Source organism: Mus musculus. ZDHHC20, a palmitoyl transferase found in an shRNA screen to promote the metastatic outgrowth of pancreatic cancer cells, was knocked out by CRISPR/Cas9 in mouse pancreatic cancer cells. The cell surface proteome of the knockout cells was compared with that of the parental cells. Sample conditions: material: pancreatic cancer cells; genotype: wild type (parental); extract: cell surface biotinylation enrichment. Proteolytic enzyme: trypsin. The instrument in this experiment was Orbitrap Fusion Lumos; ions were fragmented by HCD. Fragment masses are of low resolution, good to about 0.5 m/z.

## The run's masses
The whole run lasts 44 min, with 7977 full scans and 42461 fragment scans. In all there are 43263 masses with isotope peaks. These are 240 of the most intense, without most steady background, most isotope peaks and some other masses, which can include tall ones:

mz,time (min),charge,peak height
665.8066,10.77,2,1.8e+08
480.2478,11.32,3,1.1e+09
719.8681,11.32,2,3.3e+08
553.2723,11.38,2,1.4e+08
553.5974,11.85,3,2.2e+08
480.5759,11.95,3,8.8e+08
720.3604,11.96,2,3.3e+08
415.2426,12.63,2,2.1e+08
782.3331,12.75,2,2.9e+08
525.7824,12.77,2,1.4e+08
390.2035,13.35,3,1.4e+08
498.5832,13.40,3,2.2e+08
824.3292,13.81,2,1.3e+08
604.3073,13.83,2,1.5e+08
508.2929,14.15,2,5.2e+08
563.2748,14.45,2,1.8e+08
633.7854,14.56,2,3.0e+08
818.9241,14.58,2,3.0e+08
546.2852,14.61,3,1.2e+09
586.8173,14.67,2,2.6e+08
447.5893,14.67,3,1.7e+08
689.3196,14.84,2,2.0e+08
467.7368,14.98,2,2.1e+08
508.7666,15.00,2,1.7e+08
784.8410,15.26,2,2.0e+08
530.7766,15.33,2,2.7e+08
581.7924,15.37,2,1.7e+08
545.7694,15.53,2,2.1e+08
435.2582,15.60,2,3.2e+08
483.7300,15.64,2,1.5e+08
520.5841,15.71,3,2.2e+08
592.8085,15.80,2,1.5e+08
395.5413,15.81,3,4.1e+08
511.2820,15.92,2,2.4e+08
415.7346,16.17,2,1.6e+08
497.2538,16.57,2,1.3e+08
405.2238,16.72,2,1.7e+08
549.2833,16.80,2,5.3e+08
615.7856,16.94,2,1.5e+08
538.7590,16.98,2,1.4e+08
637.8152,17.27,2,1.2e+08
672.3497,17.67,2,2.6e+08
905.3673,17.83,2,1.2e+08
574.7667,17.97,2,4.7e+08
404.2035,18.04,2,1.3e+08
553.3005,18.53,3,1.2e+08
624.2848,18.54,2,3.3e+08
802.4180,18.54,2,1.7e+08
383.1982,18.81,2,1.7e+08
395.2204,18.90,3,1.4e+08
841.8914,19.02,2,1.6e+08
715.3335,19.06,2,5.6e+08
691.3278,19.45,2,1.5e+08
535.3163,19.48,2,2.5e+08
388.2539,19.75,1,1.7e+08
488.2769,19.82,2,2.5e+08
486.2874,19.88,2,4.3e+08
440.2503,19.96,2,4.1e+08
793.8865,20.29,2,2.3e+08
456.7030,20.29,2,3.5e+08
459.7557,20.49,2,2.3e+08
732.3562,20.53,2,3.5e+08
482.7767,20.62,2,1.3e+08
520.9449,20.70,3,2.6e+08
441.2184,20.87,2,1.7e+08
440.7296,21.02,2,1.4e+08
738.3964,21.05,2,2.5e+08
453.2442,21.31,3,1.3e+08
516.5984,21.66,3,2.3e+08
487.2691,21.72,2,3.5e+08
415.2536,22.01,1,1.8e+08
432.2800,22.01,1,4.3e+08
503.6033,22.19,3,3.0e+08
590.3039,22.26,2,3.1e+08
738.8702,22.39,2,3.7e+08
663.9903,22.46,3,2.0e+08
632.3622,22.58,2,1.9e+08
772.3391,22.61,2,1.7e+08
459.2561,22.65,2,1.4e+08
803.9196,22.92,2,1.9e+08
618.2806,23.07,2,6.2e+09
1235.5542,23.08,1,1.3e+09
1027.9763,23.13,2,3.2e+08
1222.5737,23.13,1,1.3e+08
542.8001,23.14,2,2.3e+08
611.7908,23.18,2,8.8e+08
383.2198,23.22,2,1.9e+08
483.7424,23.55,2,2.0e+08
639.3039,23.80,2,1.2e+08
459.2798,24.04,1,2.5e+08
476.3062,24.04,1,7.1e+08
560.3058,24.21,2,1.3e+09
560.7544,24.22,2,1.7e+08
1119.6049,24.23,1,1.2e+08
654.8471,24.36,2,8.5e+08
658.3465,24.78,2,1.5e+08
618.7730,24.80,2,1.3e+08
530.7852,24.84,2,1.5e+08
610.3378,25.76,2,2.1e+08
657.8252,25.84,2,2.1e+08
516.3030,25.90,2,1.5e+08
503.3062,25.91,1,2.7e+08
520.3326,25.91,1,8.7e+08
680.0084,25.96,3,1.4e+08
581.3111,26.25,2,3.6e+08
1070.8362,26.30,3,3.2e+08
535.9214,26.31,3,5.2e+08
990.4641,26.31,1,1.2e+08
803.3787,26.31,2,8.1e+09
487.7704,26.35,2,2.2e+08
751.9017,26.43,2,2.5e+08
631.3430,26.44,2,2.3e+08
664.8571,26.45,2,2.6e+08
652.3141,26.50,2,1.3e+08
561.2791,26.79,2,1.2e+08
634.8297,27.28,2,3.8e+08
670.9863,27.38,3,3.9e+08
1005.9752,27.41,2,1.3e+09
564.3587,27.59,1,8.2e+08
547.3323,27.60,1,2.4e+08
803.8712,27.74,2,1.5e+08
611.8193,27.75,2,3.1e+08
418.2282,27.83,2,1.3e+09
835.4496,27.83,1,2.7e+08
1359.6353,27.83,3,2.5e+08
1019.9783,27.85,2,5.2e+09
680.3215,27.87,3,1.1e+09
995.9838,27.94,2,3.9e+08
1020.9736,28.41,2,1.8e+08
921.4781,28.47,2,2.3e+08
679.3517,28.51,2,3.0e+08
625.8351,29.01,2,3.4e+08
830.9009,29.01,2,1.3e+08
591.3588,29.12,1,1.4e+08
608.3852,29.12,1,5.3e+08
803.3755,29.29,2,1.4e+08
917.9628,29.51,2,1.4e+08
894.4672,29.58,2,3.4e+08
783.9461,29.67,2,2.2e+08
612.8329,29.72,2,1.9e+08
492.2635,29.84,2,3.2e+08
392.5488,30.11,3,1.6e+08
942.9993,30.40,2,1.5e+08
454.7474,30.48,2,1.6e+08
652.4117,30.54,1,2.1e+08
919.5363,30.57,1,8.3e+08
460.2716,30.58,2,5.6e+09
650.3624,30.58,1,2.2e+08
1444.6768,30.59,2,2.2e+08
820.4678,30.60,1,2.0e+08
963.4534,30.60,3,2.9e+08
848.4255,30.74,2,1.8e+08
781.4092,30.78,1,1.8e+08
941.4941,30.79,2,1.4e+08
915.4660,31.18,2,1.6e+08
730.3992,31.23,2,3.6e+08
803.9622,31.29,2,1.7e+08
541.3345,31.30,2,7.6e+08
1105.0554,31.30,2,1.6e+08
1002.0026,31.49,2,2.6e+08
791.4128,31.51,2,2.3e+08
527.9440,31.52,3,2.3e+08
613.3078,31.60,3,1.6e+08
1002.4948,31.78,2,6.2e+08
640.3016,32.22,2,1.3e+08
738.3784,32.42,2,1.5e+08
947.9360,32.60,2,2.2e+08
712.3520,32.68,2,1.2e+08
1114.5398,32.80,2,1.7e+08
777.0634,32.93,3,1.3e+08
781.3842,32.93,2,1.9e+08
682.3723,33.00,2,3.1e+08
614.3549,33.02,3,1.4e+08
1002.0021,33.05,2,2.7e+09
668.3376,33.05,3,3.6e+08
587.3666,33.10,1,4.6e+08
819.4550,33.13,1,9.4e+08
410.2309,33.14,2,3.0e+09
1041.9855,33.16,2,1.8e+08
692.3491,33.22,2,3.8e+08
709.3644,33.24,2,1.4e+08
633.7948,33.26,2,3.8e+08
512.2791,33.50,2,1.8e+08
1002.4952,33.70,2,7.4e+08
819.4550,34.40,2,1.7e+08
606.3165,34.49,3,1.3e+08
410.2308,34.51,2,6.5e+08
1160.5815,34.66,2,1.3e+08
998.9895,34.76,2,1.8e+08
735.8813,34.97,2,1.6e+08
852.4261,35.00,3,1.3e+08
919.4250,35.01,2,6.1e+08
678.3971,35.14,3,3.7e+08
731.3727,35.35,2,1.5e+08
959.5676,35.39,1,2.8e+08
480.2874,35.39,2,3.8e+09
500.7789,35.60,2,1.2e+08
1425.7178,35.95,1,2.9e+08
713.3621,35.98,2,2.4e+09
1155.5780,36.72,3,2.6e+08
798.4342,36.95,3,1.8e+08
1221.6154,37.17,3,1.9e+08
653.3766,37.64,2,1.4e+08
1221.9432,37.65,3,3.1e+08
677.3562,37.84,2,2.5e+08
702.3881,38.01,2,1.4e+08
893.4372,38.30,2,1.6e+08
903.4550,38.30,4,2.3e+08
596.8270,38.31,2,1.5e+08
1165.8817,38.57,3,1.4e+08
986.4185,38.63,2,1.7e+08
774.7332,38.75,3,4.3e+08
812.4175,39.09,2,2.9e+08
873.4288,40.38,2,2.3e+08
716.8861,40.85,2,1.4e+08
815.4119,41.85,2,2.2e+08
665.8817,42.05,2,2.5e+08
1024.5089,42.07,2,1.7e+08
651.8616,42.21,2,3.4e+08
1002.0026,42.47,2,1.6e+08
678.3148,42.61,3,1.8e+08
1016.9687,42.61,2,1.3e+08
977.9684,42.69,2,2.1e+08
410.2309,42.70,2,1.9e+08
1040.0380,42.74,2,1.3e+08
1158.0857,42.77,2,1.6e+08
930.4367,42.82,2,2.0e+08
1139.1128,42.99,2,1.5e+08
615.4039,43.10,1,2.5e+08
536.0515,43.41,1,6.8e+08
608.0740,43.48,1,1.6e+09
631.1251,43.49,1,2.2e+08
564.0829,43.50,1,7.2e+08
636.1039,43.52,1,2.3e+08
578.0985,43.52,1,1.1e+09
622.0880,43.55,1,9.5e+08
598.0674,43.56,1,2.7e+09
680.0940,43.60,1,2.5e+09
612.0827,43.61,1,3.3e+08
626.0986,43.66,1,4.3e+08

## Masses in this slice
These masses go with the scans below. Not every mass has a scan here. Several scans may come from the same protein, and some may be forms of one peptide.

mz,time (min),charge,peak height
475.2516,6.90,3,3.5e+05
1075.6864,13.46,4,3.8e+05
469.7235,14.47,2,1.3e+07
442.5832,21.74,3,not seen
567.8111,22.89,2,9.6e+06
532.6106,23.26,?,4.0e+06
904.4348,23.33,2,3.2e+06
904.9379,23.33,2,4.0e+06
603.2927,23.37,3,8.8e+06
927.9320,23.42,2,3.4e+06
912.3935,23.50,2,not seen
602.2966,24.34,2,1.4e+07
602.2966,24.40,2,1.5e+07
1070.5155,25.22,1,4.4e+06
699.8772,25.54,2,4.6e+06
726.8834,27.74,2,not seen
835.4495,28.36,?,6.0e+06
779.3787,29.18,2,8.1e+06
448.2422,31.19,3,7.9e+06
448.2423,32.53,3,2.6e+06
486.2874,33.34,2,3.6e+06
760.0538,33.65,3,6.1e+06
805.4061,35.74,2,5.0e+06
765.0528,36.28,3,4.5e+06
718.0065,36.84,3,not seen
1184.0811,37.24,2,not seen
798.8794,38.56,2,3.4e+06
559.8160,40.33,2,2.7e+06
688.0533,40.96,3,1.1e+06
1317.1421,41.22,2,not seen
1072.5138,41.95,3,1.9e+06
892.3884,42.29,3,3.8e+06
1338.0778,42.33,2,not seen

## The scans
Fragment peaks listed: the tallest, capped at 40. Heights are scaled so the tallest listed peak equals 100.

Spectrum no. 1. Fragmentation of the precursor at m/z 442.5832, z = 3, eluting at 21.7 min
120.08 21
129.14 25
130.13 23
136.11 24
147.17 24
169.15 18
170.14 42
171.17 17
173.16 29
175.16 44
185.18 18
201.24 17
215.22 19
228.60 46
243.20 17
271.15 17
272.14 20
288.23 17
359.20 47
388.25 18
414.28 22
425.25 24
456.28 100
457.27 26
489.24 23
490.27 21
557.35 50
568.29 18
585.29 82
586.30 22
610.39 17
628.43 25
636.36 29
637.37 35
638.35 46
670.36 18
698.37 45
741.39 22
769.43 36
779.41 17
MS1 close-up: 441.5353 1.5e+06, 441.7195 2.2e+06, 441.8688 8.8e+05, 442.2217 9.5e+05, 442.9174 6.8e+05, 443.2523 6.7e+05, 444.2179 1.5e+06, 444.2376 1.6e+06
Proposed peptide: MRAPELATPAIR
Confidence in the match: 99%
Source protein: Vascular endothelial growth factor receptor 3 (Flt4, P35917)
Fragment ions: 456.28 y4+ or b4+ | 585.29 b5+ | 557.35 y5+ | 359.20 y3+ or b3+ | 228.60 b4++ or y4++ | 698.37 b6+ | 175.16 y1+ | 769.43 b7+ | 628.43 y6+ | 586.30 b5+ isotope | 741.39 y7+ | 568.29 b5-NH3+ | 610.39 y6-H2O+ | 288.23 y2+ | 271.15 b2-NH3+ or y2-NH3+

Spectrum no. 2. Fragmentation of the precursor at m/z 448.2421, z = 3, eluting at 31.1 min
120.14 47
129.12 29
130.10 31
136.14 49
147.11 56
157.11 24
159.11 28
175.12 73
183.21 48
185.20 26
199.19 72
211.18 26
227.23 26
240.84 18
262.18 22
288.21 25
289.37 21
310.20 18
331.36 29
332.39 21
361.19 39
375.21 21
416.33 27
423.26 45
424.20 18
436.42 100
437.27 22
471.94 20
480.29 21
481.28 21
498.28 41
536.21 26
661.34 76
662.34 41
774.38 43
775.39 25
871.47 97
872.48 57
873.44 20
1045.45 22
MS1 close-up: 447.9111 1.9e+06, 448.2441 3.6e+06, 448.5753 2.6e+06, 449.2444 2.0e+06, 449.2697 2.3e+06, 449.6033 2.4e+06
Proposed peptide: ILACAPLYHWR
Confidence in the match: 99%
Source protein: Integrin alpha-V (Itgav, P43406)
Fragment ions: 436.42 y6++ | 871.47 y6+ | 661.34 y4+ | 175.12 y1+ | 199.19 a2+ | 872.48 y6+ isotope | 136.14 imm(Y) | 423.26 b8++ | 774.38 y5+ | 662.34 y4+ isotope | 498.28 y3+ | 361.19 y2+ | 331.36 y4++ | 159.11 imm(W) | 227.23 b2+ | 775.39 y5+ isotope | 157.11 y1-H2O+ | 1045.45 y8+ | 481.28 y3-NH3+ | 480.29 y3-H2O+ | 471.94 y7++

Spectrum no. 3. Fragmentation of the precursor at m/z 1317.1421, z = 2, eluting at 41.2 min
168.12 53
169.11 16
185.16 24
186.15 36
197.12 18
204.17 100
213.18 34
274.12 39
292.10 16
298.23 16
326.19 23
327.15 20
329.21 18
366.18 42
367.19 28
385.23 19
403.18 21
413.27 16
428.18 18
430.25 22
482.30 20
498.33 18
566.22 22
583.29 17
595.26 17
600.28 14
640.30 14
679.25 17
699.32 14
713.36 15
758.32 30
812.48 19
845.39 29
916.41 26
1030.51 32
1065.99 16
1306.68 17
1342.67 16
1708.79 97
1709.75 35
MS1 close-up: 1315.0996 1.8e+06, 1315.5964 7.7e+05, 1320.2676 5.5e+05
Proposed peptide: VILSQVDGIPCSDYINASYIDGYK
Confidence in the match: 99%
Source protein: Receptor-type tyrosine-protein phosphatase epsilon (Ptpre, P49446)
Fragment ions: 1708.79 y15+ | 1709.75 y15+ isotope | 213.18 b2+ | 1030.51 y9+ | 758.32 y6+ | 845.39 y7+ | 367.19 y3+ | 916.41 y8+ | 185.16 a2+ | 326.19 b3+ | 482.30 y4+ | 385.23 a4+ | 812.48 b8+ | 1306.68 y11+ | 595.26 y5+ | 413.27 b4+ | 292.10 y2-H2O+ | 298.23 a3+ | 640.30 b6+

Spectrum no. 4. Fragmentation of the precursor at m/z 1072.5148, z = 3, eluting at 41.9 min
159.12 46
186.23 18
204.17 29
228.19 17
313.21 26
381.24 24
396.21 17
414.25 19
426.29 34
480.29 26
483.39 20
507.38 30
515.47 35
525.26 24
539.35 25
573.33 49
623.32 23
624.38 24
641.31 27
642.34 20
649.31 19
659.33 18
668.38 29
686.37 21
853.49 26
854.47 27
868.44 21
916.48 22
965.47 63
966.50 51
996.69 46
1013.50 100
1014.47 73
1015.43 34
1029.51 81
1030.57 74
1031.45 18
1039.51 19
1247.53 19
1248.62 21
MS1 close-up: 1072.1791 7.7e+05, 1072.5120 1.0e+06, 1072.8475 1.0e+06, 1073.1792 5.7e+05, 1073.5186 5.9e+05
Proposed peptide: STGLNSVPSQILEGQWAAQSM(ox)PPSFGYSMK picked at isotope +1
Confidence in the match: 35%
Other contenders: STGLNSVPSQILEGQWAAQSMPPSFGYSM(ox)K picked at isotope +1 20%
Source protein: Integrin alpha-V (Itgav, P43406), if the peptide is right
Fragment ions, taking the likeliest candidate: 1013.50 y9+ | 1014.47 y9+ isotope | 159.12 imm(W) | 507.38 y9++ | 641.31 b7-H2O+ | 624.38 y11++ | 916.48 y8+ or y16++ | 1247.53 y11+ | 659.33 b7+ | 228.19 b3-H2O+

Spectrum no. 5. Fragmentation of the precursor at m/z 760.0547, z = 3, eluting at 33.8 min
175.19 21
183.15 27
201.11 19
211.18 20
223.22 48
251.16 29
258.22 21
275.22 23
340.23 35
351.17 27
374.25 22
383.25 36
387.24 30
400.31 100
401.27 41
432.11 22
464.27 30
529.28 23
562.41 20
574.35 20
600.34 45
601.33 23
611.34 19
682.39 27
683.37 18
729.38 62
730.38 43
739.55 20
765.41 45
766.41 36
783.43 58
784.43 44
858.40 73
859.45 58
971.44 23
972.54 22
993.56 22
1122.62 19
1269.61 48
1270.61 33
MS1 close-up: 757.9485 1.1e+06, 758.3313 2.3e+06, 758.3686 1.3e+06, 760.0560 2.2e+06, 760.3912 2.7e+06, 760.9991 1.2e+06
Proposed peptide: NVHLFATPLEANLEEAEPGAR
Confidence in the match: 99%
Source protein: Vascular endothelial growth factor receptor 3 (Flt4, P35917)
Fragment ions: 400.31 y4+ | 858.40 y8+ | 729.38 y7+ | 783.43 b7+ | 765.41 b7-H2O+ | 600.34 y6+ | 383.25 y4-NH3+ or b7-H2O++ | 464.27 b4+ | 351.17 b3+ | 682.39 b6+ | 971.44 y9+ | 529.28 y5+ | 601.33 y6+ isotope | 993.56 b9+ | 175.19 y1+ | 739.55 y14-H2O++ | 1122.62 b10+ | 611.34 b5+

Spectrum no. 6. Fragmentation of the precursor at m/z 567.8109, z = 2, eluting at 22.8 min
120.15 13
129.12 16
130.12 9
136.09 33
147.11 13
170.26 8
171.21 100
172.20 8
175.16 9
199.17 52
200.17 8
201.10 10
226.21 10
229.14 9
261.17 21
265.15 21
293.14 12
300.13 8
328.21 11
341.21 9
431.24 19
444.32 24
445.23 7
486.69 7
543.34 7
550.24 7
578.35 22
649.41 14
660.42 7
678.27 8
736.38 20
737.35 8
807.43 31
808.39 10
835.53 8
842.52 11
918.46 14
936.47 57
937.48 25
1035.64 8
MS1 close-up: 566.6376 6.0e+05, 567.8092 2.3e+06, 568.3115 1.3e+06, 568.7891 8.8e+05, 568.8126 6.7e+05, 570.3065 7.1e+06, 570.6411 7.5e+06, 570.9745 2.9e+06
Proposed peptide: VVEASAFGINK
Confidence in the match: 99%
Source protein: Vascular endothelial growth factor receptor 3 (Flt4, P35917)
Fragment ions: 171.21 a2+ | 936.47 y9+ | 199.17 b2+ | 807.43 y8+ | 937.48 y9+ isotope | 578.35 y5+ | 261.17 y2+ | 736.38 y7+ | 431.24 y4+ | 129.12 y1-H2O+ | 649.41 y6+ | 918.46 y9-H2O+ | 120.15 imm(F) | 147.11 y1+ | 328.21 b3+ | 808.39 y8+ isotope | 1035.64 y10+ | 737.35 y7+ isotope | 300.13 a3+

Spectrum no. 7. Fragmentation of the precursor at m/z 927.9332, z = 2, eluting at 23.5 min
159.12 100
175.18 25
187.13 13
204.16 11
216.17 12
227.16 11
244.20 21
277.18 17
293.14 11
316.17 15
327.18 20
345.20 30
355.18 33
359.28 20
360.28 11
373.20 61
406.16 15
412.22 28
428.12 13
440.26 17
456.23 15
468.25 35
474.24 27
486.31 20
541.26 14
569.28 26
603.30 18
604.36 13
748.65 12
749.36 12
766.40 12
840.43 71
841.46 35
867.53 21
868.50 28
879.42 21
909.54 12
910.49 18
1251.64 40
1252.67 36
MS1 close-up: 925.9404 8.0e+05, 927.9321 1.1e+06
Proposed peptide: TGWEEPDAQPQELPEK picked at isotope +1
Confidence in the match: 90%
Source protein: Killer cell lectin-like receptor subfamily G member 2 (Klrg2, Q3UM83)
Fragment ions: 840.43 y7+ | 373.20 y3+ | 1251.64 y11+ | 1252.67 y11+ isotope | 841.46 y7+ isotope | 355.18 y3-H2O+ | 345.20 b3+ | 474.24 b4+ | 486.31 y4+ | 327.18 b3-H2O+ | 603.30 b5+ | 456.23 b4-H2O+

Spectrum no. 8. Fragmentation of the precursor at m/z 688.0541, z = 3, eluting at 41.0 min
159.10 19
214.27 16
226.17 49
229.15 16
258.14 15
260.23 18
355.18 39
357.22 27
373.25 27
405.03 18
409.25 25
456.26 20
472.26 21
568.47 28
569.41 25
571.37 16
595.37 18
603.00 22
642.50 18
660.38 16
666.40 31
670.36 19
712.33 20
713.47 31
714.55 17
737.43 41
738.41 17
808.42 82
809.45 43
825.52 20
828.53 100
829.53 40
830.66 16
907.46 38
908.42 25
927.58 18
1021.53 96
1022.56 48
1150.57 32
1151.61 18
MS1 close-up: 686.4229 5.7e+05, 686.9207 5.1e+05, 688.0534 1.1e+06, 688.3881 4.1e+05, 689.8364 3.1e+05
Proposed peptide: SALHWAAAVNNVDAAVVLLK
Confidence in the match: 99%
Source protein: Neurogenic locus notch homolog protein 1 (Notch1, Q01705)
Fragment ions: 828.53 y8+ | 1021.53 b10+ | 808.42 b8+ | 1022.56 b10+ isotope | 809.45 b8+ isotope | 737.43 b7+ | 829.53 y8+ isotope | 355.18 y3-H2O+ | 907.46 b9+ | 713.47 y7+ | 666.40 b6+ | 568.47 b11++ | 357.22 y7++ | 373.25 y3+ | 409.25 b4+ | 908.42 b9+ isotope | 472.26 y4+ | 595.37 b5+ | 927.58 y9+ | 642.50 y6+ | 260.23 y2+ | 405.03 b8++ | 714.55 y7+ isotope | 738.41 b7+ isotope | 571.37 y5+

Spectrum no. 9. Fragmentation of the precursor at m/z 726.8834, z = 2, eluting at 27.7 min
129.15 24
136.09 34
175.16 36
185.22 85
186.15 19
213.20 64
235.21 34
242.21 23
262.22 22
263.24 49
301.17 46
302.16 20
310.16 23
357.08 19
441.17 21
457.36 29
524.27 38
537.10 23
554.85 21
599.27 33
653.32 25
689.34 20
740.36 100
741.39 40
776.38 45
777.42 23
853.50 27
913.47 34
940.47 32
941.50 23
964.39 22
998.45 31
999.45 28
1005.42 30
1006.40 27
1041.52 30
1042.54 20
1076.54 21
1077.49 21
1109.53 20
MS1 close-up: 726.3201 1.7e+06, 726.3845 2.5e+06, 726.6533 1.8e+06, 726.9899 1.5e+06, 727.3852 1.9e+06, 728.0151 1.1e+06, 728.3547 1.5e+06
Proposed peptide: LVIQDANVSAMYK picked at isotope +1
Confidence in the match: 99%
Source protein: Vascular endothelial growth factor receptor 3 (Flt4, P35917)
Fragment ions: 185.22 a2+ | 213.20 b2+ | 136.09 imm(Y) | 599.27 y5+ | 940.47 b9+ | 998.45 y9+ | 853.50 b8+ | 129.15 y1-H2O+ | 310.16 y2+ | 941.50 b9+ isotope | 441.17 y3+ | 554.85 y10-H2O++ | 1109.53 y10-NH3+

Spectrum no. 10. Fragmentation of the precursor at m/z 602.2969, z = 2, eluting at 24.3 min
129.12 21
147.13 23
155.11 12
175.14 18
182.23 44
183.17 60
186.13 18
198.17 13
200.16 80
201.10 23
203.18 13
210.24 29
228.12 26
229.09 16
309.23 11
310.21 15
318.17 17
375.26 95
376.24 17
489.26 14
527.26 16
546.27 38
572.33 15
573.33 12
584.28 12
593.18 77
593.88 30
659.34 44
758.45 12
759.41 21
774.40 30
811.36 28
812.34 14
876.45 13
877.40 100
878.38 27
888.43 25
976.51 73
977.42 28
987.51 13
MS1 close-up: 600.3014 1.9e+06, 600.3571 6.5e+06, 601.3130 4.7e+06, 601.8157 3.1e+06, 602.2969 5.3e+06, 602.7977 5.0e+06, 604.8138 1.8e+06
Proposed peptide: QVVCDLGNPMK
Confidence in the match: 99%
Source protein: Integrin alpha-V (Itgav, P43406)
Fragment ions: 877.40 y8+ | 375.26 y3+ | 200.16 a2+ | 593.18 precursor-H2O++ | 976.51 y9+ | 659.34 y6+ | 546.27 y5+ | 774.40 y7+ | 210.24 b2-H2O+ | 977.42 y9+ isotope | 811.36 b8-H2O+ | 878.38 y8+ isotope | 228.12 b2+ | 147.13 y1+ | 129.12 y1-H2O+ | 376.24 y3+ isotope | 527.26 b5-H2O+ | 310.21 b3-NH3+ | 489.26 y4+ | 309.23 b3-H2O+

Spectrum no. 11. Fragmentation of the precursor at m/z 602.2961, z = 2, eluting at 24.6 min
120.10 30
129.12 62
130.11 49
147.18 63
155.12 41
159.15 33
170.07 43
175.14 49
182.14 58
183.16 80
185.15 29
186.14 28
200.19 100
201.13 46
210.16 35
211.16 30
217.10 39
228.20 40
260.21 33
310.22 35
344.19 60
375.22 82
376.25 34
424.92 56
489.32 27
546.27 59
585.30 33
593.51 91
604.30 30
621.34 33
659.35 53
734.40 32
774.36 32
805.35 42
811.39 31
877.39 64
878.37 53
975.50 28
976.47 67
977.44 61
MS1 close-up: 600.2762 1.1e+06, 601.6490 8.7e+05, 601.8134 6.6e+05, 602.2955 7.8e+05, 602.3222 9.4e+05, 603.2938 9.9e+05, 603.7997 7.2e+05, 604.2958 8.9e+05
Same precursor as scan 10 and at about the same time. Recurring here: scan 10's y1+, y3+, y4+, y5+, y6+, y7+, y8+ and y9+.
Proposed peptide: QVVCDLGNPMK
Confidence in the match: 99%
Source protein: Integrin alpha-V (Itgav, P43406)
Fragment ions: 200.19 a2+ | 593.51 precursor-H2O++ | 375.22 y3+ | 976.47 y9+ | 877.39 y8+ | 147.18 y1+ | 129.12 y1-H2O+ | 546.27 y5+ | 659.35 y6+ | 228.20 b2+ | 210.16 b2-H2O+ | 310.22 b3-NH3+ | 774.36 y7+ | 811.39 b8-H2O+ | 489.32 y4+

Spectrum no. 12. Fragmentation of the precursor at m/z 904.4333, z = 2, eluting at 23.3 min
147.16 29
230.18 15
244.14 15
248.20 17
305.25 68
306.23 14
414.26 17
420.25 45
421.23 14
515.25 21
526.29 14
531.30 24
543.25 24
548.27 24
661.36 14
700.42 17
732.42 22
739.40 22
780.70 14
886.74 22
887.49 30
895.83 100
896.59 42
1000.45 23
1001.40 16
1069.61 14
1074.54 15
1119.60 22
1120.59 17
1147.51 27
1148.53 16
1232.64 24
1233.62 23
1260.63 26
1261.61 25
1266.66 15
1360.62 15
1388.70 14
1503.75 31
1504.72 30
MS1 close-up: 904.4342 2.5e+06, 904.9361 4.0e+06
Proposed peptide: QEREPVGTCFLQDGTK
Confidence in the match: 99%
Source protein: Integrin alpha-V (Itgav, P43406)
Fragment ions: 895.83 precursor-H2O++ | 305.25 y3+ | 420.25 y4+ | 1503.75 b13+ | 1504.72 b13+ isotope | 147.16 y1+ | 1147.51 b10+ | 1260.63 b11+ | 1261.61 b11+ isotope | 548.27 y5+ | 543.25 b4+ | 1232.64 a11+ | 531.30 y5-NH3+ | 1000.45 b9+ | 739.40 b6+ | 1119.60 a10+ | 515.25 a4+ | 248.20 y2+ | 414.26 b3+ | 1001.40 b9+ isotope | 1148.53 b10+ isotope | 230.18 a2+ or y2-H2O+ | 1069.61 y10+ | 526.29 b4-NH3+ | 661.36 y6+ | 421.23 y4+ isotope | 1388.70 b12+

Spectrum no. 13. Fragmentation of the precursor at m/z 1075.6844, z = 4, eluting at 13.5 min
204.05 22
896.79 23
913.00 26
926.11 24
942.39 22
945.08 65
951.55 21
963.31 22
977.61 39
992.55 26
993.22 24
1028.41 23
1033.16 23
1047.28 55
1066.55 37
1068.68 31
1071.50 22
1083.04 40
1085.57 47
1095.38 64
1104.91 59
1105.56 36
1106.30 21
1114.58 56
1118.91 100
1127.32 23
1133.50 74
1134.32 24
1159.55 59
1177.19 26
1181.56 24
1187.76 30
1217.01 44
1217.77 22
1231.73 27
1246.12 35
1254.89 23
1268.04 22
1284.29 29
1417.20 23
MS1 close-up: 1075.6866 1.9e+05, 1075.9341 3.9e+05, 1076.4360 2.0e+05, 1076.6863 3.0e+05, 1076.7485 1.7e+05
Proposed peptide: unidentified

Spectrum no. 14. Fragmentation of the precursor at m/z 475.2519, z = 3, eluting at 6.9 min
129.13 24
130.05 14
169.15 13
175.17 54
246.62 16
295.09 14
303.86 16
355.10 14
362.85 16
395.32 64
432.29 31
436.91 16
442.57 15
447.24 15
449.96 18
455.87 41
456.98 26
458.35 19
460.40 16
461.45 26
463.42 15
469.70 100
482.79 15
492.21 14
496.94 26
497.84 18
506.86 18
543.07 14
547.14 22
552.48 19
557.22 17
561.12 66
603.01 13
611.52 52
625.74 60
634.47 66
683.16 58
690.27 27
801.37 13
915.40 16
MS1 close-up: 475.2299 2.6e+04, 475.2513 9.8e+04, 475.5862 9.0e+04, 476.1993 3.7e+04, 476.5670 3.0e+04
Proposed peptide: RVRPPQEEQER
Confidence in the match: 99%
Source protein: Integrin alpha-V (Itgav, P43406)
Fragment ions: 469.70 precursor-H2O+++ | 634.47 y10++ | 561.12 y4+ or b9++ | 395.32 b3-NH3+ | 625.74 b10++ | 175.17 y1+ | 432.29 y3+ or b7++ | 690.27 y5+ | 496.94 b8++ | 458.35 y7++ | 506.86 y8++ | 915.40 y7+ | 303.86 b5++ | 492.21 b4-NH3+ | 801.37 y6-NH3+

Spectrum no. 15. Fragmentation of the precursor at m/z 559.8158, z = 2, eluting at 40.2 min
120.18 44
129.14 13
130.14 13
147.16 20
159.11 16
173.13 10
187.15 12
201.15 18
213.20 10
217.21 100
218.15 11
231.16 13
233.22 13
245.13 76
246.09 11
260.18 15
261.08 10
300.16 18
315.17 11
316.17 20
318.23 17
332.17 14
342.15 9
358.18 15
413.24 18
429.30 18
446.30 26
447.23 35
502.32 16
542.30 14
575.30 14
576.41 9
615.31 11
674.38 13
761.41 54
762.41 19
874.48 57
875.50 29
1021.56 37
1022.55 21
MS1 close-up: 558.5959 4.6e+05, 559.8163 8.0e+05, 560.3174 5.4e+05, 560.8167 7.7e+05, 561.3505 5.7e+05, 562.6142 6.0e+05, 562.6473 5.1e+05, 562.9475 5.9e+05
Proposed peptide: PFISVEWLK
Confidence in the match: 99%
Source protein: Vascular endothelial growth factor receptor 3 (Flt4, P35917)
Fragment ions: 217.21 a2+ | 245.13 b2+ | 874.48 y7+ | 761.41 y6+ | 120.18 imm(F) | 1021.56 y8+ | 875.50 y7+ isotope | 446.30 y3+ | 1022.55 y8+ isotope | 147.16 y1+ | 762.41 y6+ isotope | 159.11 imm(W) | 260.18 y2+ | 358.18 b3+ | 575.30 y4+ | 674.38 y5+ | 130.14 y1-NH3+ | 129.14 y1-H2O+

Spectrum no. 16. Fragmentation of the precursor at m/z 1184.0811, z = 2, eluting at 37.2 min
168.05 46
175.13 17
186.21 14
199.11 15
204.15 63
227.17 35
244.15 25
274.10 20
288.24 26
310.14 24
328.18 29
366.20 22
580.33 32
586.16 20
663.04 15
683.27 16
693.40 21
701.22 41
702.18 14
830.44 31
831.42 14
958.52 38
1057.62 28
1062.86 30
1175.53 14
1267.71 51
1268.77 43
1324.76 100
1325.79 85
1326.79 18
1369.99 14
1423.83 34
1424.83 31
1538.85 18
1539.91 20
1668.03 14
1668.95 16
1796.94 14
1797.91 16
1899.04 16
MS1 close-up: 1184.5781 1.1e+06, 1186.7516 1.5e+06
Proposed peptide: ENPETEEDVGPIVQHIYELR
Confidence in the match: 99%
Source protein: Integrin alpha-V (Itgav, P43406)
Fragment ions: 1324.76 y11+ | 1325.79 y11+ isotope | 1267.71 y10+ | 1268.77 y10+ isotope | 958.52 y7+ | 227.17 b2-NH3+ | 1423.83 y12+ | 580.33 y4+ | 1424.83 y12+ isotope | 830.44 y6+ | 1062.86 y18++ | 1057.62 y8+ | 288.24 y2+ | 244.15 b2+ | 693.40 y5+ | 1539.91 y13+ isotope | 1538.85 y13+ | 175.13 y1+ | 1668.95 y14+ isotope | 1797.91 y15+ isotope | 683.27 b6-NH3+ | 663.04 y11++ | 831.42 y6+ isotope | 1796.94 y15+ | 1668.03 y14+

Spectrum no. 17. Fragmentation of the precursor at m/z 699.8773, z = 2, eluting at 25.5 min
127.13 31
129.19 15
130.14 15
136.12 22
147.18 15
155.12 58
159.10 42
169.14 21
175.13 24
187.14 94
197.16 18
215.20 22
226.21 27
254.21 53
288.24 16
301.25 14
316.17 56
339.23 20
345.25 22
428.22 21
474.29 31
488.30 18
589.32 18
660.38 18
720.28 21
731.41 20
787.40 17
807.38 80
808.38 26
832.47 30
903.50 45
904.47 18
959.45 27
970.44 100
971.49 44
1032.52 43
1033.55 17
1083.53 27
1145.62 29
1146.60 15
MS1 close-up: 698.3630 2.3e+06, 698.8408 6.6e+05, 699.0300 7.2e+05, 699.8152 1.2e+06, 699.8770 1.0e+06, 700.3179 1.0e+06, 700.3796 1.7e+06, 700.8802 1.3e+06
Proposed peptide: GPVLEATAGDELVK
Confidence in the match: 99%
Source protein: Vascular endothelial growth factor receptor 3 (Flt4, P35917)
Fragment ions: 155.12 b2+ | 254.21 b3+ | 903.50 y9+ | 1032.52 y10+ | 127.13 a2+ | 832.47 y8+ | 1145.62 y11+ | 226.21 a3+ | 339.23 a4+ | 731.41 y7+ | 660.38 y6+ | 904.47 y9+ isotope | 488.30 y4+ | 1033.55 y10+ isotope | 1146.60 y11+ isotope | 130.14 y1-NH3+ | 147.18 y1+ | 129.19 y1-H2O+

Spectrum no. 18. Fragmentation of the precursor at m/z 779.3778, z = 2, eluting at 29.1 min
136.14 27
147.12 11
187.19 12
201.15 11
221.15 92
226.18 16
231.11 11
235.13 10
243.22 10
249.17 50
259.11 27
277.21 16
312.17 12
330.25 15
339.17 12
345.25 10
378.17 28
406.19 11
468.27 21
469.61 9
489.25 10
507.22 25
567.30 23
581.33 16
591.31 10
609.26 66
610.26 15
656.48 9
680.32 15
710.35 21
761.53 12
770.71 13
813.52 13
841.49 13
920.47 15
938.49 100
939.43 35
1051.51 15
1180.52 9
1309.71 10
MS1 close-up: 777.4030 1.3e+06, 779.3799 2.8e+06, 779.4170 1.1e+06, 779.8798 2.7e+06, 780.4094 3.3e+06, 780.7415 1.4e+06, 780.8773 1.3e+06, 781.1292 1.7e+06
Proposed peptide: TFEELPMTPTTYK
Confidence in the match: 99%
Source protein: Vascular endothelial growth factor receptor 3 (Flt4, P35917)
Fragment ions: 938.49 y8+ | 221.15 a2+ | 609.26 y5+ | 249.17 b2+ | 939.43 y8+ isotope | 378.17 b3+ | 136.14 imm(Y) | 507.22 b4+ | 710.35 y6+ | 1051.51 y9+ | 610.26 y5+ isotope | 920.47 y8-H2O+ | 770.71 precursor-H2O++ | 841.49 y7+ | 231.11 b2-H2O+ | 147.12 y1+ | 489.25 b4-H2O+ | 1309.71 y11+ | 1180.52 y10+

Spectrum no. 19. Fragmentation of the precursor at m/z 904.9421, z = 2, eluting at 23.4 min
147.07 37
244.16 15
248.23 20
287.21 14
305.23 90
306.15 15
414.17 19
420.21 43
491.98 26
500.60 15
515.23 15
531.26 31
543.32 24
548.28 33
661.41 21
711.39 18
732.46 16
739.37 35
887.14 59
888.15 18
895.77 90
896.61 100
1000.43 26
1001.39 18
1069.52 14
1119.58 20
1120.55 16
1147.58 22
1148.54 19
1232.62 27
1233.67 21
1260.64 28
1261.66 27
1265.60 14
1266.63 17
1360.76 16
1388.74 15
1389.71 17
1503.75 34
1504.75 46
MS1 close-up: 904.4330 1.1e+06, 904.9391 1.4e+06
Proposed peptide: QEREPVGTCFLQDGTK picked at isotope +1
Confidence in the match: 99%
Source protein: Integrin alpha-V (Itgav, P43406)
Fragment ions: 305.23 y3+ | 895.77 precursor-H2O++ | 420.21 y4+ | 147.07 y1+ | 739.37 b6+ | 1503.75 b13+ | 548.28 y5+ | 531.26 y5-NH3+ | 1260.64 b11+ | 1232.62 a11+ | 1261.66 b11+ isotope | 1000.43 b9+ | 543.32 b4+ | 1147.58 b10+ | 661.41 y6+ | 248.23 y2+ | 1119.58 a10+ | 1148.54 b10+ isotope | 414.17 b3+ | 1001.39 b9+ isotope | 711.39 a6+ | 1388.74 b12+ | 515.23 a4+ | 287.21 y3-H2O+ | 1069.52 y10+ | 1265.60 y12+

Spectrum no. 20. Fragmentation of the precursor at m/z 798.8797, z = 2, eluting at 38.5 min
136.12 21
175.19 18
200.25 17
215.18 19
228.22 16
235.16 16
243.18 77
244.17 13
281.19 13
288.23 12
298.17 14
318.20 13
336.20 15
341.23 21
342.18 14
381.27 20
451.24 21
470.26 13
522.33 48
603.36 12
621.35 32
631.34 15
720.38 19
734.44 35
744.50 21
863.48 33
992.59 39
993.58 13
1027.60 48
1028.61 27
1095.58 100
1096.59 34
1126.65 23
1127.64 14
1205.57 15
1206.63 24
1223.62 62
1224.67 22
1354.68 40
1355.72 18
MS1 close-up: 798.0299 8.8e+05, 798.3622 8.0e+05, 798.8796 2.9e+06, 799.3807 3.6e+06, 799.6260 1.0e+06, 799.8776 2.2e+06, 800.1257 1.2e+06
Proposed peptide: GGQMQCEELVAYLR
Confidence in the match: 99%
Source protein: Integrin alpha-V (Itgav, P43406)
Fragment ions: 1095.58 y9+ | 243.18 b3+ | 1223.62 y10+ | 522.33 y4+ | 1354.68 y11+ | 992.59 y8+ | 734.44 y6+ | 1096.59 y9+ isotope | 863.48 y7+ | 621.35 y5+ | 1206.63 y10-NH3+ | 1224.67 y10+ isotope | 136.12 imm(Y) | 451.24 y3+ | 215.18 a3+ | 1355.72 y11+ isotope | 175.19 y1+ | 1205.57 y10-H2O+ | 993.58 y8+ isotope | 288.23 y2+ | 603.36 y5-H2O+

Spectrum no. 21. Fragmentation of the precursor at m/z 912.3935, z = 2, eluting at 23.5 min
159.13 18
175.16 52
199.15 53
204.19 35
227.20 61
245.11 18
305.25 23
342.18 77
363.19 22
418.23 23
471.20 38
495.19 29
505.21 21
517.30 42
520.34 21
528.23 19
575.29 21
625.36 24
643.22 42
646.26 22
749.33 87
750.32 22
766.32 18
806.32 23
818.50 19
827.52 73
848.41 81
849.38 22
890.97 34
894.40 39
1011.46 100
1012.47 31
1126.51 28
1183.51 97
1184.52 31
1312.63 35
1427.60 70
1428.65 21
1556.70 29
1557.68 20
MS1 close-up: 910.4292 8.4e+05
Proposed peptide: VAPEDEGDYVCEVQDR
Confidence in the match: 99%
Source protein: Vascular endothelial growth factor receptor 3 (Flt4, P35917)
Fragment ions: 1011.46 y8+ | 1183.51 y10+ | 749.33 y6+ | 848.41 y7+ | 827.52 y14++ | 1427.60 y12+ | 175.16 y1+ | 517.30 y4+ | 1312.63 y11+ | 1012.47 y8+ isotope | 1184.52 y10+ isotope | 495.19 b5-NH3+ | 1556.70 y13+ | 1126.51 y9+ | 418.23 y3+ | 646.26 y5+ | 849.38 y7+ isotope | 750.32 y6+ isotope | 1428.65 y12+ isotope | 1557.68 y13+ isotope | 818.50 y14-H2O++

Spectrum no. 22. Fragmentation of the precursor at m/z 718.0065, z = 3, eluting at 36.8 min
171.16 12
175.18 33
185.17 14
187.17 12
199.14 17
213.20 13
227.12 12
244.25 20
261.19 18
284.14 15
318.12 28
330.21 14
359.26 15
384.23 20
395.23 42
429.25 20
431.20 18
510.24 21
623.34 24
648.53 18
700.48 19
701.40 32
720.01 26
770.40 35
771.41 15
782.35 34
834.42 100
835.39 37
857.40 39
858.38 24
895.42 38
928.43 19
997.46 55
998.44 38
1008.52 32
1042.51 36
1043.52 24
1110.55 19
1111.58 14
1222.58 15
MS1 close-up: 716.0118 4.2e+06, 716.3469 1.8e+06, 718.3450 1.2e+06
Proposed peptide: RGQEFTDYINASFIDGYR
Confidence in the match: 99%
Source protein: Receptor-type tyrosine-protein phosphatase epsilon (Ptpre, P49446)
Fragment ions: 834.42 b7+ | 997.46 b8+ | 395.23 y3+ | 857.40 y7+ | 835.39 b7+ isotope | 1042.51 y9+ | 770.40 y6+ | 175.18 y1+ | 701.40 b6-H2O+ | 623.34 y5+ | 858.38 y7+ isotope | 1043.52 y9+ isotope | 510.24 y4+ | 429.25 y7++ | 928.43 y8+ | 1110.55 b9+ | 648.53 b11++ | 771.41 y6+ isotope | 1111.58 b9+ isotope

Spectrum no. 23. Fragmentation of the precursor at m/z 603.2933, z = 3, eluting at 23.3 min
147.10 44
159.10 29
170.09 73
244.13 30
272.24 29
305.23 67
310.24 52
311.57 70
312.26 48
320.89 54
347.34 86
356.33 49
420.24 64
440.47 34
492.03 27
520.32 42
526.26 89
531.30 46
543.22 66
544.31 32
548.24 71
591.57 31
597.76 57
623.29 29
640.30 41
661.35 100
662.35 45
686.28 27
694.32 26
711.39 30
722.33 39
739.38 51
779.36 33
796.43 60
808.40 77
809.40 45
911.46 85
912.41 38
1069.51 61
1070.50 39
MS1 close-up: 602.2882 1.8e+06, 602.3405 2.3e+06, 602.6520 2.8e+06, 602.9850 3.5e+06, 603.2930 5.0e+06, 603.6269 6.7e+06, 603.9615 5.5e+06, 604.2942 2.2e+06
The same neutral mass as scan 12, at another charge and at about the same time. Shared peaks include that scan's b4+, b6+, y1+, y3+, y4+, y5+, y6+ and y10+.
Proposed peptide: QEREPVGTCFLQDGTK
Confidence in the match: 99%
Source protein: Integrin alpha-V (Itgav, P43406)
Fragment ions: 661.35 y6+ | 526.26 b4-NH3+ or y10-H2O++ | 911.46 y8+ | 808.40 y7+ | 548.24 y5+ | 305.23 y3+ | 543.22 b4+ | 420.24 y4+ | 1069.51 y10+ | 796.43 b7+ | 320.89 b5++ | 739.38 b6+ | 662.35 y6+ isotope | 809.40 y7+ isotope | 147.10 y1+ | 640.30 b5+ | 1070.50 y10+ isotope | 912.41 y8+ isotope | 544.31 b4+ isotope | 711.39 a6+ | 272.24 b4++ | 623.29 b5-NH3+ | 492.03 b9-H2O++ or b9-NH3++ | 686.28 b12-NH3++ or b12-H2O++

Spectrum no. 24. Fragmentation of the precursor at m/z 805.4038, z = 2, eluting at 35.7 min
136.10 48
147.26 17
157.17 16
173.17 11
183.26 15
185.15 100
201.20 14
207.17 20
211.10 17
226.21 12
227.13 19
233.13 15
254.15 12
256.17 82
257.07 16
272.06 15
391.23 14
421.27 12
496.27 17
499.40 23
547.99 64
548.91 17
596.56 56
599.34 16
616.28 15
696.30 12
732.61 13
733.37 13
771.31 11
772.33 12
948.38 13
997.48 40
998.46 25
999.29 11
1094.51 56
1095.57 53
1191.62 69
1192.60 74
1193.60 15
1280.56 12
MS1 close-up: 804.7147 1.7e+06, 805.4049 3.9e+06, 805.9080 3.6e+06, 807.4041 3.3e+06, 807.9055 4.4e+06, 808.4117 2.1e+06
Proposed peptide: LAAYPPPEFQWYK
Confidence in the match: 95%
Source protein: Vascular endothelial growth factor receptor 3 (Flt4, P35917)
Fragment ions: 185.15 b2+ | 256.17 b3+ | 1191.62 y9+ | 547.99 y8++ | 1094.51 y8+ | 596.56 y9++ | 136.10 imm(Y) | 997.48 y7+ | 998.46 y7+ isotope | 499.40 y7++ | 147.26 y1+ | 496.27 y3+ | 157.17 a2+ | 391.23 a4+ | 771.31 y5+

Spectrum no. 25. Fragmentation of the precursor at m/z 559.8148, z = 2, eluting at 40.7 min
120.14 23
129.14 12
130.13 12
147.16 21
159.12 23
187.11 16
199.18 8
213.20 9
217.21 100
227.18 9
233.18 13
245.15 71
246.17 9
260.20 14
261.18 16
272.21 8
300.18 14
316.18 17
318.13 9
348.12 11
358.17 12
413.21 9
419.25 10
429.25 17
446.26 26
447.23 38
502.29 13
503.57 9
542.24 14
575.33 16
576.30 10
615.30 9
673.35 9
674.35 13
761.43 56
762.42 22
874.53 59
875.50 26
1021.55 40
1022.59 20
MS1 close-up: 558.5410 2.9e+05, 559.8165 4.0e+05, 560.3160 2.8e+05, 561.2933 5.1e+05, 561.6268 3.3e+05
The same precursor as scan 15. Shared peaks include that scan's y1+, y2+, y3+, y4+, y5+, y6+, y7+ and y8+.
Proposed peptide: PFISVEWLK
Confidence in the match: 99%
Source protein: Vascular endothelial growth factor receptor 3 (Flt4, P35917)
Fragment ions: 217.21 a2+ | 245.15 b2+ | 874.53 y7+ | 761.43 y6+ | 1021.55 y8+ | 875.50 y7+ isotope | 446.26 y3+ | 120.14 imm(F) | 159.12 imm(W) | 762.42 y6+ isotope | 147.16 y1+ | 1022.59 y8+ isotope | 429.25 y3-NH3+ | 575.33 y4+ | 260.20 y2+ | 674.35 y5+ | 129.14 y1-H2O+ | 358.17 b3+ | 673.35 b6+ | 227.18 b2-H2O+

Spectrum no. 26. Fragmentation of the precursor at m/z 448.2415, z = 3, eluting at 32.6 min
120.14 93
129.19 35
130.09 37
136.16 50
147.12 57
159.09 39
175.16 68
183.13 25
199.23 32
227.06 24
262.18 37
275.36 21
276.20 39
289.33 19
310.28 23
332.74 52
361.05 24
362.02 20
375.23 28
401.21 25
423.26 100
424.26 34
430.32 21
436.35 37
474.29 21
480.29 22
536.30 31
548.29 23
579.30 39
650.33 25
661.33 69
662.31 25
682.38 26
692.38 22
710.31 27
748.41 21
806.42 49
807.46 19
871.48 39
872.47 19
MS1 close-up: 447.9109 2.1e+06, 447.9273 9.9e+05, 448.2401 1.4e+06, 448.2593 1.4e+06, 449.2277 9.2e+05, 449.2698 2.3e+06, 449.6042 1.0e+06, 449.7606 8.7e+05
Same precursor as scan 2. Shared peaks include that scan's b2+, b8++, y1+, y4+, y6+ and y6++.
Proposed peptide: ILACAPLYHWR
Confidence in the match: 99%
Source protein: Integrin alpha-V (Itgav, P43406)
Fragment ions: 423.26 b8++ | 661.33 y4+ | 175.16 y1+ | 332.74 b7-H2O++ | 136.16 imm(Y) | 871.48 y6+ | 159.09 imm(W) | 276.20 b6-H2O++ | 436.35 y6++ | 199.23 a2+ | 682.38 b7+ | 662.31 y4+ isotope | 401.21 b4+ | 227.06 b2+ | 480.29 y3-H2O+ | 872.47 y6+ isotope

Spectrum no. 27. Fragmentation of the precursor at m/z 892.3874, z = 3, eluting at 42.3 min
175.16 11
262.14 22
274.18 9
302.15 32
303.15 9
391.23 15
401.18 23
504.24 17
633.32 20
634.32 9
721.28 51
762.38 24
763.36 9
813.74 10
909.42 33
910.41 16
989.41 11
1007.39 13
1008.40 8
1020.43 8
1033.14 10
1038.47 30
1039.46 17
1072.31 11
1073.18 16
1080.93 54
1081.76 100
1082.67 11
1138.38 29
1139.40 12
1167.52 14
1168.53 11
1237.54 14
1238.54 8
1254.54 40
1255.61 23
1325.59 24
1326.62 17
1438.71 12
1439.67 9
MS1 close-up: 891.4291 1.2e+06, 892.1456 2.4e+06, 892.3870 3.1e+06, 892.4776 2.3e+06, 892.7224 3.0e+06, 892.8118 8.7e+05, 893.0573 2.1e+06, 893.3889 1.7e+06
Proposed peptide: ASMDNQTDSGMVLASEEFEELESR
Confidence in the match: 99%
Source protein: Vascular endothelial growth factor receptor 3 (Flt4, P35917)
Fragment ions: 1254.54 y10+ | 909.42 y7+ | 1038.47 y8+ | 1138.38 b11+ | 762.38 y6+ | 1325.59 y11+ | 1255.61 y10+ isotope | 262.14 y2+ | 633.32 y5+ | 504.24 y4+ | 1039.46 y8+ isotope | 1326.62 y11+ isotope | 910.41 y7+ isotope | 391.23 y3+ | 1167.52 y9+ | 1237.54 b12+ or y10-NH3+ | 1007.39 b10+ | 1438.71 y12+ | 1139.40 b11+ isotope | 989.41 b10-H2O+ | 1168.53 y9+ isotope | 175.16 y1+ | 763.36 y6+ isotope | 1439.67 y12+ isotope | 634.32 y5+ isotope | 1020.43 y8-H2O+ | 1008.40 b10+ isotope

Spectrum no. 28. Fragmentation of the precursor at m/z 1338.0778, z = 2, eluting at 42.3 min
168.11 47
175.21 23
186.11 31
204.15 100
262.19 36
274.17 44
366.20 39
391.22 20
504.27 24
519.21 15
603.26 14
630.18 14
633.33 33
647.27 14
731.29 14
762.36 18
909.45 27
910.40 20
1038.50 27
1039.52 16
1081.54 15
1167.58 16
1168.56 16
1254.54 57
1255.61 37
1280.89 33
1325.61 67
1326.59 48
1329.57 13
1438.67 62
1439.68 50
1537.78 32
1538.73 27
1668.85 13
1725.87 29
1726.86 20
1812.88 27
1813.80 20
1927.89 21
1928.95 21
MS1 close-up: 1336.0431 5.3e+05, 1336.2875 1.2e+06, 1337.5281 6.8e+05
The same neutral mass as scan 27, in a different charge state and at about the same time. The peaks in common include that scan's y5+, y6+, y7+, y8+, y9+, y10+, y11+ and y12+.
Proposed peptide: ASMDNQTDSGMVLASEEFEELESR
Confidence in the match: 99%
Source protein: Vascular endothelial growth factor receptor 3 (Flt4, P35917)
Fragment ions: 1325.61 y11+ | 1438.67 y12+ | 1254.54 y10+ | 1439.68 y12+ isotope | 1326.59 y11+ isotope | 1255.61 y10+ isotope | 262.19 y2+ or a3+ | 633.33 y5+ | 1537.78 y13+ | 1725.87 y15+ | 1812.88 y16+ | 909.45 y7+ | 1038.50 y8+ | 1538.73 y13+ isotope | 504.27 y4+ | 175.21 y1+ | 1928.95 y17+ isotope | 1927.89 y17+ | 391.22 y3+ | 910.40 y7+ isotope | 1726.86 y15+ isotope | 1813.80 y16+ isotope | 762.36 y6+ | 1039.52 y8+ isotope | 1167.58 y9+ | 519.21 b5+ | 630.18 b6-NH3+ | 647.27 b6+ | 731.29 b7-NH3+ | 1668.85 y14+

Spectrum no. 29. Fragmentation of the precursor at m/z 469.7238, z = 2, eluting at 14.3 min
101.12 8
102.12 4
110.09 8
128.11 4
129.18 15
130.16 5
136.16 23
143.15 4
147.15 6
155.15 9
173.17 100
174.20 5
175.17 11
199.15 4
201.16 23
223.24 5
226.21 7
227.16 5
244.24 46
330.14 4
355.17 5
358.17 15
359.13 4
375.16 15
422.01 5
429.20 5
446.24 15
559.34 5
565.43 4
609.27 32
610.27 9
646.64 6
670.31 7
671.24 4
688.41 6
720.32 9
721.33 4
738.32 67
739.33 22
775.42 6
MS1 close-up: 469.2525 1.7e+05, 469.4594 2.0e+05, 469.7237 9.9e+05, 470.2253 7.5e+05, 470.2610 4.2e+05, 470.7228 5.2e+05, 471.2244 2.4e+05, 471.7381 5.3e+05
Proposed peptide: TVEYAPCR
Confidence in the match: 99%
Source protein: Integrin alpha-V (Itgav, P43406)
Fragment ions: 173.17 a2+ | 738.32 y6+ | 609.27 y5+ | 136.16 imm(Y) | 201.16 b2+ | 739.33 y6+ isotope | 375.16 y3+ | 358.17 y3-NH3+ | 446.24 y4+ | 175.17 y1+ | 610.27 y5+ isotope | 720.32 y6-H2O+ | 429.20 y4-NH3+ | 330.14 b3+ | 359.13 y3-NH3+ isotope

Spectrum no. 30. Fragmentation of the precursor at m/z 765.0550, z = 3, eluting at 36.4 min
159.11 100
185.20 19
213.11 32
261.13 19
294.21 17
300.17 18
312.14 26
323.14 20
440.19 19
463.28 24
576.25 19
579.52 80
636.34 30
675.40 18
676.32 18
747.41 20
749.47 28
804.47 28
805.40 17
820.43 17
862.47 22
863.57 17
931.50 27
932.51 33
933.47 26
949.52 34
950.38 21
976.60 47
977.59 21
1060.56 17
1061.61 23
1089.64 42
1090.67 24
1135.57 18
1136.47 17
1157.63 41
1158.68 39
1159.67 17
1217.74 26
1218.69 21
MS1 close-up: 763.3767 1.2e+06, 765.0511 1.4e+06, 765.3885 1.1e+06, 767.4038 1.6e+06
Proposed peptide: GQHPLEWTWPGAQEVLTTGGK picked at isotope +1
Confidence in the match: 99%
Source protein: Vascular endothelial growth factor receptor 3 (Flt4, P35917)
Fragment ions: 159.11 imm(W) | 579.52 y12++ | 976.60 y18-H2O++ | 1157.63 y12+ | 949.52 b8+ | 932.51 y9+ | 636.34 b11-H2O++ | 804.47 y8+ | 931.50 b8-H2O+ | 463.28 y5+ | 950.38 b8+ isotope | 323.14 b3+ | 576.25 y6+ | 261.13 y3+ | 1135.57 b9+ | 675.40 y7+ | 1060.56 y11+ | 805.40 y8+ isotope | 820.43 a7+

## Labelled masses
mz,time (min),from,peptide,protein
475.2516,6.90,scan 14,RVRPPQEEQER,Itgav
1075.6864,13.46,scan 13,unassigned,-
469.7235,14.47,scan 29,TVEYAPCR,Itgav
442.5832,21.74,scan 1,MRAPELATPAIR,Flt4
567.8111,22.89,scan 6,VVEASAFGINK,Flt4
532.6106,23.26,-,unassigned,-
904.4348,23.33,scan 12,QEREPVGTCFLQDGTK,Itgav
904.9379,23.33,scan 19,QEREPVGTCFLQDGTK picked at isotope +1,Itgav
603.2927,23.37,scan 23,QEREPVGTCFLQDGTK,Itgav
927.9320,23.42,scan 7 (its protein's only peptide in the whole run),TGWEEPDAQPQELPEK picked at isotope +1,Klrg2 (rests on one peptide)
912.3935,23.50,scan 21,VAPEDEGDYVCEVQDR,Flt4
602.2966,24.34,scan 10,QVVCDLGNPMK,Itgav
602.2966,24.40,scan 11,QVVCDLGNPMK,Itgav
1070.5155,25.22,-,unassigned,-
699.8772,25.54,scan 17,GPVLEATAGDELVK,Flt4
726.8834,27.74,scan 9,LVIQDANVSAMYK picked at isotope +1,Flt4
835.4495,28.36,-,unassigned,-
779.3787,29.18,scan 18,TFEELPMTPTTYK,Flt4
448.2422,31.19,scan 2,ILACAPLYHWR,Itgav
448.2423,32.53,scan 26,ILACAPLYHWR,Itgav
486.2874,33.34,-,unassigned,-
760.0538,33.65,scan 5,NVHLFATPLEANLEEAEPGAR,Flt4
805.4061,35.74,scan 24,LAAYPPPEFQWYK,Flt4
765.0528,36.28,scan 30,GQHPLEWTWPGAQEVLTTGGK picked at isotope +1,Flt4
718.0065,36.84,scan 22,RGQEFTDYINASFIDGYR,Ptpre
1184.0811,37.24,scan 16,ENPETEEDVGPIVQHIYELR,Itgav
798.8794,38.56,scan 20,GGQMQCEELVAYLR,Itgav
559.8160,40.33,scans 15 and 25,PFISVEWLK,Flt4
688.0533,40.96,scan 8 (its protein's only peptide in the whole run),SALHWAAAVNNVDAAVVLLK,Notch1 (rests on one peptide)
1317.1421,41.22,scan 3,VILSQVDGIPCSDYINASYIDGYK,Ptpre
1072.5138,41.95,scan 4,STGLNSVPSQILEGQWAAQSM(ox)PPSFGYSMK picked at isotope +1 (only a guess),"Itgav, if the peptide is right"
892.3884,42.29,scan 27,ASMDNQTDSGMVLASEEFEELESR,Flt4
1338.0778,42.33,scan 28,ASMDNQTDSGMVLASEEFEELESR,Flt4

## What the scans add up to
- Scans 1, 5, 6, 9, 15, 17, 18, 21, 24, 25, 27, 28 and 30: 11 peptides of Vascular endothelial growth factor receptor 3 (Flt4, P35917). These scans cover residues 53-73, 331-353, 358-370, 521-533, 612-632, 643-658, 859-869, 1134-1145 and 1254-1290 of its 1363 residues.
- Scans 2, 10, 11, 12, 14, 16, 19, 20, 23, 26 and 29: 7 peptides of Integrin alpha-V (Itgav, P43406). These scans cover residues 135-145, 150-173, 560-573, 708-718, 794-813 and 1019-1029 of its 1044 residues. Scan 4 may belong here too.
- Scans 3 and 22: 2 peptides of Receptor-type tyrosine-protein phosphatase epsilon (Ptpre, P49446). These scans cover residues 175-198 and 473-490 of its 699 residues.